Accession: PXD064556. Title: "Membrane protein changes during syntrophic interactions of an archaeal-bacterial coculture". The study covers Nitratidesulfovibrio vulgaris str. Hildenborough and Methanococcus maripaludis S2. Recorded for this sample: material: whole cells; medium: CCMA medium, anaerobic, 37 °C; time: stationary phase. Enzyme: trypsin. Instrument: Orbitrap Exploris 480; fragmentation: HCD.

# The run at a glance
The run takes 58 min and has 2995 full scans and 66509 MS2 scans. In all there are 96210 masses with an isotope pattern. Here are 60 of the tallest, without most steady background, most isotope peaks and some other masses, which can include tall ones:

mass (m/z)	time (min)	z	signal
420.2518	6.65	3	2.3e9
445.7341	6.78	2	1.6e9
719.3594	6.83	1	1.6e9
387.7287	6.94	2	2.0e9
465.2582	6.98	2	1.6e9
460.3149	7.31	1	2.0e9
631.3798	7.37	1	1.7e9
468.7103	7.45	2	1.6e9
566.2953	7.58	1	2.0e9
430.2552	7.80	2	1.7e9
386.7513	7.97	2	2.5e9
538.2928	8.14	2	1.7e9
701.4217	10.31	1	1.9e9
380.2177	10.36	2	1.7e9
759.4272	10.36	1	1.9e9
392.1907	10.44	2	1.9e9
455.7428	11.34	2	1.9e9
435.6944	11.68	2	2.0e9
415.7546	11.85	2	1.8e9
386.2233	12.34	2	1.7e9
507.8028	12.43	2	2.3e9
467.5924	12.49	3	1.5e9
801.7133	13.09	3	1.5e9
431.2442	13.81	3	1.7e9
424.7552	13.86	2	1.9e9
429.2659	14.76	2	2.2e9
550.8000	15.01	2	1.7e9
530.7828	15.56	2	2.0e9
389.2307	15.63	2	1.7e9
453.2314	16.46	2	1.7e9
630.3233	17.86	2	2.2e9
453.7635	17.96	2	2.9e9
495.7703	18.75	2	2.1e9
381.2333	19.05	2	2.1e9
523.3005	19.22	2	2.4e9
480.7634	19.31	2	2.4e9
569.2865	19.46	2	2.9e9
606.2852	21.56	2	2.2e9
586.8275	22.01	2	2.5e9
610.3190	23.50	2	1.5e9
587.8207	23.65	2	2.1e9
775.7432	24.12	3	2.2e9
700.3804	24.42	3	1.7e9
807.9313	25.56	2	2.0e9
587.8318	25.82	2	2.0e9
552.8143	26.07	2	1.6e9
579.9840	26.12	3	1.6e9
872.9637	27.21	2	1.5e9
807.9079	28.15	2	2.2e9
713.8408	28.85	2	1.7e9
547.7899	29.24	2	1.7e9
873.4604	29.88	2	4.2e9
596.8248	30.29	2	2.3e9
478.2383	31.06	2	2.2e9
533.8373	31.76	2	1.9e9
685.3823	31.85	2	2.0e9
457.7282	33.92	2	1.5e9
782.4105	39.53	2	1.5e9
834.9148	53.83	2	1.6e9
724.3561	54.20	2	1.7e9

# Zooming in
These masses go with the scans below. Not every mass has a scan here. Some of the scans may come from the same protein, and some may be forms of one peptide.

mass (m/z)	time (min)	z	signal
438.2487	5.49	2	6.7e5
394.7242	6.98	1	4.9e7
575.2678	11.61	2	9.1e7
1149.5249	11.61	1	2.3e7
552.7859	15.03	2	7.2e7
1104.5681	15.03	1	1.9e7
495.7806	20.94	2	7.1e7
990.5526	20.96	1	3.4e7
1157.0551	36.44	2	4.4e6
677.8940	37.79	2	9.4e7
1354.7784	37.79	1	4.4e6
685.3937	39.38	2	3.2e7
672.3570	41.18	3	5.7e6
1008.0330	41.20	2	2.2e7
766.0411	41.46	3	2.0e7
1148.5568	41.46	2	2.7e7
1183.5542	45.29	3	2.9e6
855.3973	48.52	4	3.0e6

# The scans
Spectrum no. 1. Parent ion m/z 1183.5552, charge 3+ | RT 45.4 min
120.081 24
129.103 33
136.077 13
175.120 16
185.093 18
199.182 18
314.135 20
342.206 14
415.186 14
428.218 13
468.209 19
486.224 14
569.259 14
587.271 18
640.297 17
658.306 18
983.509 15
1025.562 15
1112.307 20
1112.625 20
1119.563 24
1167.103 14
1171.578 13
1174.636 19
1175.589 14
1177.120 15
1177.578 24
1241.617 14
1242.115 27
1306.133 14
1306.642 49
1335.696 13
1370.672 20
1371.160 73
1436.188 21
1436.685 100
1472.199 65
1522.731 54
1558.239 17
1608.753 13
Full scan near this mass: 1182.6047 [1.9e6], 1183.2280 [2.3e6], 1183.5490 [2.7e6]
Best match: TTETATAMEQMNATVLEVAQSAGHAAEN(+0.98)AENARK with an M+2 precursor (20%); alternatively TTETATAMEQMNATVLEVAQSAGHAAENAEN(+0.98)ARK with an M+2 precursor (20%); alternatively TTETATAMEQMNATVLEVAQ(+0.98)SAGHAAENAENARK with an M+2 precursor (10%); alternatively something unlisted (50%)
Protein: Methyl-accepting chemotaxis protein (DVU_2738, Q727W6, Nitratidesulfovibrio vulgaris), if the peptide is right
Peaks accounted for under the best match: y1-H2O 129.10, b2-H2O 185.09, b3-H2O 314.14, internal VLE 342.21, b4-H2O 415.19, internal EVAQ 428.22, b5-H2O 486.22, b6-H2O 587.27, b7-H2O 658.31, y22^2 1119.56, y24^2 1242.12, y25^2 1306.13, y25^2 isotope 1306.64, y26^2 1370.67, y27^2 1436.19, y27^2 isotope 1436.69, y16-NH3 1608.75

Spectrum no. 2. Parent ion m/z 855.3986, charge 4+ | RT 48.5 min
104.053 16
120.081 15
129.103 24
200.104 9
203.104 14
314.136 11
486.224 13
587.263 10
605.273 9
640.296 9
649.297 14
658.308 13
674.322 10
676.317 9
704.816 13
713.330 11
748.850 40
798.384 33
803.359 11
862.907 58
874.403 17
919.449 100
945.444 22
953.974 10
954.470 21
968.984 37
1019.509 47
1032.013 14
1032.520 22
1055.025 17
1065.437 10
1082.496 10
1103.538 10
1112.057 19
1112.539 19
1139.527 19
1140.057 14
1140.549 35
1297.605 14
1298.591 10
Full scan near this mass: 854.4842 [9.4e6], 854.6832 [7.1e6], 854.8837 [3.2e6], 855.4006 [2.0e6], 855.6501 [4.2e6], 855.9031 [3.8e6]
Best match: TTETATAMEQMN(+0.98)ATVLEVAQSAGHAAENAENAR (55%); alternatively TTETATAMEQMNATVLEVAQSAGHAAENAENAR with an M+1 precursor (15%); alternatively TTETATAMEQ(+0.98)MNATVLEVAQSAGHAAENAENAR (15%)
The 1 Da shift has two readings: isotope or deamidation.
Protein: Methyl-accepting chemotaxis protein (DVU_2738, Q727W6, Nitratidesulfovibrio vulgaris)
Peaks accounted for under the best match: M immonium 104.05, internal AQ 200.10, b2 203.10, b3-H2O 314.14, b5-H2O 486.22, y13-H2O^2 640.30, y13^2 649.30, b7-H2O 658.31, y6 674.32, b7 676.32, y14-NH3^2 704.82, y14^2 713.33, y15^2 748.85, y16^2 798.38, y17^2 862.91, y8 874.40, y18^2 919.45, y9 945.44, y19^2 968.98, y20^2 1019.51, y21^2 1055.03, y10 1082.50, y22-H2O^2 1103.54, y22^2 1112.54, y11 1139.53, y13 1297.61

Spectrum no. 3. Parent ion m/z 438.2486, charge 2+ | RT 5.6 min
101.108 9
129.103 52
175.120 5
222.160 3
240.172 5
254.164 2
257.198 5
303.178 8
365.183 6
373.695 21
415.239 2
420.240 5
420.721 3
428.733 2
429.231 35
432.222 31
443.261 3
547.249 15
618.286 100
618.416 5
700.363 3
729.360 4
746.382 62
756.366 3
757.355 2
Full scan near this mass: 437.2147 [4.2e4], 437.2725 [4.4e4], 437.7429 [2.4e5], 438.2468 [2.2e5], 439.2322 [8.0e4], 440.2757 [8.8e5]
Best match: KKADEGAR with an M+1 precursor (99%)
Protein: Methyl-accepting chemotaxis protein (DVU_2738, Q727W6, Nitratidesulfovibrio vulgaris)
Peaks accounted for: a1 101.11, y1 175.12, b2-NH3 240.17, b2 257.20, y3 303.18, y7-NH3^2 365.18, y7^2 373.70, precursor-H2O^2 428.73, precursor-NH3^2 429.23, y4 432.22, b4 443.26, y5 547.25, y6 618.29, b7 700.36, y7-NH3 729.36, y7 746.38

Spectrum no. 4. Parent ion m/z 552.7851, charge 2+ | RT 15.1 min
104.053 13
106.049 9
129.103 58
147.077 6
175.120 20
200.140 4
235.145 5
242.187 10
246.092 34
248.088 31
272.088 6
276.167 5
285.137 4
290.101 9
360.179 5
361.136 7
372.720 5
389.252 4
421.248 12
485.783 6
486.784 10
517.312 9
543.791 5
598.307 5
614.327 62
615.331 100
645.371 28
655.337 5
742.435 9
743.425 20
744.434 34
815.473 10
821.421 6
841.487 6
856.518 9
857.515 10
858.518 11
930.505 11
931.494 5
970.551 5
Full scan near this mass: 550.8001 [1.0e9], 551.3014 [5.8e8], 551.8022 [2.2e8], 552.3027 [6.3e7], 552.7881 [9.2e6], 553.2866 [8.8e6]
Best match: SSDAVQQLTR (90%)
Protein: Methyl-accepting chemotaxis protein (DVU_2738, Q727W6, Nitratidesulfovibrio vulgaris)
Peaks accounted for: a2 147.08, y1 175.12, b3-H2O 272.09, y2 276.17, b3 290.10, b4 361.14, y6^2 372.72, y3 389.25, y4 517.31, y5 645.37, y6 744.43, y7 815.47, y8 930.51

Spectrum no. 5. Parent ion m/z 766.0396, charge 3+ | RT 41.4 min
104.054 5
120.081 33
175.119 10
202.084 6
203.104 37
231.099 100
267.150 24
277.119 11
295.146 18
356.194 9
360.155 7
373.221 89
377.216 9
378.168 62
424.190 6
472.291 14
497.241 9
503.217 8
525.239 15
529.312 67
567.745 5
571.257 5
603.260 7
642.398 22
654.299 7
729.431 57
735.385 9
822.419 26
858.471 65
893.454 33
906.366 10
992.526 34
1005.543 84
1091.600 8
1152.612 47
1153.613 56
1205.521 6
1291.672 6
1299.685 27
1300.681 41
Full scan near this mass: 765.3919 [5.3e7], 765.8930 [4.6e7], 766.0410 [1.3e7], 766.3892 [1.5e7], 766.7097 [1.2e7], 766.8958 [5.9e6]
Best match: NSMEATSNAVEAVVASNMLTTR (90%)
Protein: Methyl-accepting chemotaxis protein (DVU_2738, Q727W6, Nitratidesulfovibrio vulgaris)
Peaks accounted for: M immonium 104.05, y1 175.12, b2 202.08, y3 377.22, y4-H2O 472.29, y6 735.39, y7 822.42, y8 893.45, b9 906.37, y9 992.53, y10 1091.60, b12 1205.52, y12 1291.67
Probable second peptide in the scan: TEFFFESLGVPTR [z=2] - b2 231.10, y3 373.22, b3 378.17, b4 525.24, y5 529.31, y6 642.40, y7 729.43, y8 858.47, y9 1005.54, y10 1152.61, y11 1299.69

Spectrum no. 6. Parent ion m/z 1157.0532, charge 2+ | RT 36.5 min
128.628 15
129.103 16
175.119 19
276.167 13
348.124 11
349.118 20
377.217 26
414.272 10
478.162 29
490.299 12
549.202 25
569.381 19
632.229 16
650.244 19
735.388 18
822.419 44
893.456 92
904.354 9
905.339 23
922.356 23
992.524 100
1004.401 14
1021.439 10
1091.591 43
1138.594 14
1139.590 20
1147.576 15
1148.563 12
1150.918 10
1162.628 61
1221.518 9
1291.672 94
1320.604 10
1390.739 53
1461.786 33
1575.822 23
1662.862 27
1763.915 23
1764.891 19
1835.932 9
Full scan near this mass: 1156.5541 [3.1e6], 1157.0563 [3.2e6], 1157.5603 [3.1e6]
Best match: NSM(+15.99)EATSNAVEAVVASNMLTTR with an M+1 precursor (99%)
Protein: Methyl-accepting chemotaxis protein (DVU_2738, Q727W6, Nitratidesulfovibrio vulgaris)
Peaks accounted for: y1 175.12, y2 276.17, internal M(+15.99)EA 348.12, b3 349.12, y3 377.22, b4 478.16, y4 490.30, b5 549.20, b6-H2O 632.23, b6 650.24, y6 735.39, y7 822.42, y8 893.46, b9-H2O 904.35, b9-NH3 905.34, b9 922.36, y9 992.52, b10-NH3 1004.40, b10 1021.44, y10 1091.59, y11 1162.63, b12 1221.52, y12 1291.67, y13 1390.74, y14 1461.79, y15 1575.82, y16 1662.86, y17 1763.92

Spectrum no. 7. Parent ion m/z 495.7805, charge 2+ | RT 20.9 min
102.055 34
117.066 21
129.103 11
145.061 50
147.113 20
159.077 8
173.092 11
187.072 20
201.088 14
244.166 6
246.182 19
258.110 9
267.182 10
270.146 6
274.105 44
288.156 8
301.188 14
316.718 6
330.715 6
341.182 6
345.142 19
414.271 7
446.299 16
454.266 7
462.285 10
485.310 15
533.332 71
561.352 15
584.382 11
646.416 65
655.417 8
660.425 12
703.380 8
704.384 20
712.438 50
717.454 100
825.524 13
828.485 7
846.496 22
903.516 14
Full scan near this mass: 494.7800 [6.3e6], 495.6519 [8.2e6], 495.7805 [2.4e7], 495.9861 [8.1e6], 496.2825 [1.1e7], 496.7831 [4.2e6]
Best match: SGEALSSIVK (99%)
Protein: Methyl-accepting chemotaxis protein (DVU_2738, Q727W6, Nitratidesulfovibrio vulgaris)
Peaks accounted for: E immonium 102.06, a2 117.07, y1-H2O 129.10, b2 145.06, y1 147.11, internal GE-CO 159.08, internal EA-CO 173.09, internal GE 187.07, internal EA 201.09, y2 246.18, internal GEA 258.11, internal LSS-H2O 270.15, b3 274.11, internal LSS 288.16, b4 345.14, y4 446.30, y5 533.33, y6 646.42, y7 717.45, y8-H2O 828.49, y8 846.50, y9 903.52
Probable second peptide in the scan: PKHVVVIGAVALGPK [z=3] - y2 244.17, y3 301.19, y4 414.27, b4 462.29, y5 485.31, b5 561.35, y6 584.38, y7 655.42, b6 660.43, y8 712.44, y9 825.52

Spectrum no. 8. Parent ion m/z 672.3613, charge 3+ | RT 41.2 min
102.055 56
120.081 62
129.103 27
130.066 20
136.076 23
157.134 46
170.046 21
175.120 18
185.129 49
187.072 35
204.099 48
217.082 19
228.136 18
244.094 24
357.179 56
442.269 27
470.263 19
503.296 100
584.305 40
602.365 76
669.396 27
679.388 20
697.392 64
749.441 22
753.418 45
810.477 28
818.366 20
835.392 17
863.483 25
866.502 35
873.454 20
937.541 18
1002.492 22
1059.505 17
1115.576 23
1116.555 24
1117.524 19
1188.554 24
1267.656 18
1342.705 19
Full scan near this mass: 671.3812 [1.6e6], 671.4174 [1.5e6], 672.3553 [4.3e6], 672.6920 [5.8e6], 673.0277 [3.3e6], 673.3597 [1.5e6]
Best match: LAGDLGGLIEQIRTGTSENA (90%)
Protein: Methyl-accepting chemotaxis protein (DVU_2738, Q727W6, Nitratidesulfovibrio vulgaris)
Peaks accounted for: E immonium 102.06, a2 157.13, b2 185.13, y2-NH3 187.07, y2 204.10, internal LGG 228.14, internal AGD 244.09, b4 357.18, a5 442.27, b5 470.26, b7 584.31, a8 669.40, b8 697.39, b9 810.48, y8-NH3 818.37, y8 835.39, y10-NH3 1059.51, y11-NH3 1188.55

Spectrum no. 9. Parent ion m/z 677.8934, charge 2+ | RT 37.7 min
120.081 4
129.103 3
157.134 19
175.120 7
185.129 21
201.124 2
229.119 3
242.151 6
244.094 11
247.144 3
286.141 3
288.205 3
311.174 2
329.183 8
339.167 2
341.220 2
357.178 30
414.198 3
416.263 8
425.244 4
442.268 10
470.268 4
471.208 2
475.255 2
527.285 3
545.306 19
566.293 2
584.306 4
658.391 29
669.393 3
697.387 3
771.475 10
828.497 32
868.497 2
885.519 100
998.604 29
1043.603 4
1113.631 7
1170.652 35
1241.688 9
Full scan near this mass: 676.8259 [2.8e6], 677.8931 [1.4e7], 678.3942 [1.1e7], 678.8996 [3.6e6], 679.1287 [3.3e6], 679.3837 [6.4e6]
Relative to scan 8, the neutral mass is about 660.29 Da lighter. Shared peaks include scan 8's b2, b4, b7 and b8.
Best match: LAGDLGGLIEQIR (99%)
Protein: Methyl-accepting chemotaxis protein (DVU_2738, Q727W6, Nitratidesulfovibrio vulgaris)
Peaks accounted for: a2 157.13, y1 175.12, b2 185.13, internal DL-CO 201.12, internal DL 229.12, b3 242.15, internal AGD 244.09, internal GDL 286.14, y2 288.21, a4 329.18, b4-H2O 339.17, internal LGGL 341.22, b4 357.18, y3 416.26, b6 527.29, y4 545.31, b7-H2O 566.29, b7 584.31, y5 658.39, a8 669.39, b8 697.39, y6 771.48, y7 828.50, y8-NH3 868.50, y8 885.52, y9 998.60, y10 1113.63, y11 1170.65, y12 1241.69

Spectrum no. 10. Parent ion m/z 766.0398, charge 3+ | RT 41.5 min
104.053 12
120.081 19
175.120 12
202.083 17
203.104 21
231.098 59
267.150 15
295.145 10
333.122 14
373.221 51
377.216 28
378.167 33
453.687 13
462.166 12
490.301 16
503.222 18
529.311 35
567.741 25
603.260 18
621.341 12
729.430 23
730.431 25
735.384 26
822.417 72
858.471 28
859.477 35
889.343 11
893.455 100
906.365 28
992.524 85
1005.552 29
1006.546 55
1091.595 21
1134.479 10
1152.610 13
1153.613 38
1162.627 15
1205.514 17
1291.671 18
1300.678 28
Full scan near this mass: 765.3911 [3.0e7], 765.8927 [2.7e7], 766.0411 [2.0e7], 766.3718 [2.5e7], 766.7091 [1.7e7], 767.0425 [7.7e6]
Same precursor as scan 5 and at about the same time. The peaks in common include scan 5's y1, y3, y6, y7, y8, y9, y10 and y12.
Best match: NSMEATSNAVEAVVASNMLTTR (99%)
Protein: Methyl-accepting chemotaxis protein (DVU_2738, Q727W6, Nitratidesulfovibrio vulgaris)
Peaks accounted for: M immonium 104.05, y1 175.12, b2 202.08, internal TT 203.10, b3 333.12, y3 377.22, b4 462.17, y4 490.30, y5 621.34, y6 735.38, y7 822.42, b9-NH3 889.34, y8 893.46, b9 906.37, y9 992.52, y10 1091.60, b11 1134.48, y11 1162.63, b12 1205.51, y12 1291.67
Probable second peptide in the scan: TEFFFESLGVPTR [z=2] - b2 231.10, y3 373.22, b3 378.17, y5 529.31, y7 729.43, y8 858.47, y10 1152.61

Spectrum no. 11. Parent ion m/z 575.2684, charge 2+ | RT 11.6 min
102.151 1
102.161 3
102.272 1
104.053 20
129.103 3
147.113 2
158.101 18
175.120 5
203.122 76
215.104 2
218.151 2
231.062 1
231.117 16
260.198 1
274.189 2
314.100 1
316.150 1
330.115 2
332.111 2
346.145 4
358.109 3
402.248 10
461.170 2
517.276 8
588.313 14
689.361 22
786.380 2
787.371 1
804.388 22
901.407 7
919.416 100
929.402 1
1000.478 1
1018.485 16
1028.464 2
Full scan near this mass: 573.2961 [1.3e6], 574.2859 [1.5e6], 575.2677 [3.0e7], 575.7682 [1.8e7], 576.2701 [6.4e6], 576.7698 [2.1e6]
Best match: MVDDTADQVR (99%)
Protein: Methyl-accepting chemotaxis protein (DVU_2738, Q727W6, Nitratidesulfovibrio vulgaris)
Peaks accounted for: M immonium 104.05, y1 175.12, a2 203.12, internal VD 215.10, internal DD 231.06, b2 231.12, y2 274.19, internal DDT-H2O 314.10, internal DDT 332.11, b3 346.15, y3 402.25, b4 461.17, y4 517.28, y5 588.31, y6 689.36, y7-H2O 786.38, y7 804.39, y8-H2O 901.41, y8 919.42, y9-H2O 1000.48, y9 1018.49

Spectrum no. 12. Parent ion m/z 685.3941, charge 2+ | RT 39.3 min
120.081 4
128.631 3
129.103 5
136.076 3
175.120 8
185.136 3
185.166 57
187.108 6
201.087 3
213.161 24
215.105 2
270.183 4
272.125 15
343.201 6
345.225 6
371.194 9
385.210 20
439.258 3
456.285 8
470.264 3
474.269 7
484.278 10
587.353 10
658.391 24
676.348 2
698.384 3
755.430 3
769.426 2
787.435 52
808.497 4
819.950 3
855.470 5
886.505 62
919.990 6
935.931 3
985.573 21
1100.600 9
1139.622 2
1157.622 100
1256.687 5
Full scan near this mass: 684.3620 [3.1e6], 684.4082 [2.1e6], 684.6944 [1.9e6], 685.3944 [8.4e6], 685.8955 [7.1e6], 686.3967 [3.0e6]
Best match: LVGDVVEAIEAVR (99%)
Protein: Methyl-accepting chemotaxis protein (DVU_2738, Q727W6, Nitratidesulfovibrio vulgaris)
Peaks accounted for: y1 175.12, a2 185.17, internal DV-CO 187.11, internal EA 201.09, b2 213.16, internal DV 215.11, b3 270.18, internal VGD 272.13, y3 345.23, internal VGDV 371.19, b4 385.21, a5 456.29, y4 474.27, b5 484.28, y5 587.35, y6 658.39, y7-H2O 769.43, y7 787.44, y8 886.51, y9 985.57, y10 1100.60, y11 1157.62, y12 1256.69

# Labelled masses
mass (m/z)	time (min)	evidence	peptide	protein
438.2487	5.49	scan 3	KKADEGAR with an M+1 precursor	Methyl-accepting chemotaxis protein (Q727W6)
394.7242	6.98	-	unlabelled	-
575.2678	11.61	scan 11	MVDDTADQVR	Methyl-accepting chemotaxis protein (Q727W6)
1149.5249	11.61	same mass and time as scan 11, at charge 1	MVDDTADQVR	Methyl-accepting chemotaxis protein (Q727W6)
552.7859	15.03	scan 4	SSDAVQQLTR	Methyl-accepting chemotaxis protein (Q727W6)
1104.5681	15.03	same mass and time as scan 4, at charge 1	SSDAVQQLTR	Methyl-accepting chemotaxis protein (Q727W6)
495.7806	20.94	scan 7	SGEALSSIVK	Methyl-accepting chemotaxis protein (Q727W6)
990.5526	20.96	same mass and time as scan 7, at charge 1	SGEALSSIVK	Methyl-accepting chemotaxis protein (Q727W6)
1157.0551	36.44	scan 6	NSM(+15.99)EATSNAVEAVVASNMLTTR with an M+1 precursor	Methyl-accepting chemotaxis protein (Q727W6)
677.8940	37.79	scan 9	LAGDLGGLIEQIR	Methyl-accepting chemotaxis protein (Q727W6)
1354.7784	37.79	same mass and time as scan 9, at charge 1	LAGDLGGLIEQIR	Methyl-accepting chemotaxis protein (Q727W6)
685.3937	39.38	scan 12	LVGDVVEAIEAVR	Methyl-accepting chemotaxis protein (Q727W6)
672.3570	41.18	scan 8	LAGDLGGLIEQIRTGTSENA	Methyl-accepting chemotaxis protein (Q727W6)
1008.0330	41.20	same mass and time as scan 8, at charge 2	LAGDLGGLIEQIRTGTSENA	Methyl-accepting chemotaxis protein (Q727W6)
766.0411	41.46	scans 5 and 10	NSMEATSNAVEAVVASNMLTTR	Methyl-accepting chemotaxis protein (Q727W6)
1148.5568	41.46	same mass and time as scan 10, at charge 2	NSMEATSNAVEAVVASNMLTTR	Methyl-accepting chemotaxis protein (Q727W6)
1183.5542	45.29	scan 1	TTETATAMEQMNATVLEVAQSAGHAAEN(+0.98)AENARK with an M+2 precursor (only a guess)	Methyl-accepting chemotaxis protein (Q727W6), if the peptide is right
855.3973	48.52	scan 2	TTETATAMEQMN(+0.98)ATVLEVAQSAGHAAENAENAR (uncertain)	Methyl-accepting chemotaxis protein (Q727W6)

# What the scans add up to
- Scans 2, 3, 4, 5, 6, 7, 8, 9, 10, 11 and 12: 9 peptides of Methyl-accepting chemotaxis protein (DVU_2738, Q727W6, Nitratidesulfovibrio vulgaris). These scans cover residues 552-605, 694-735 and 772-801 of its 801 residues. Scan 1 may belong here too.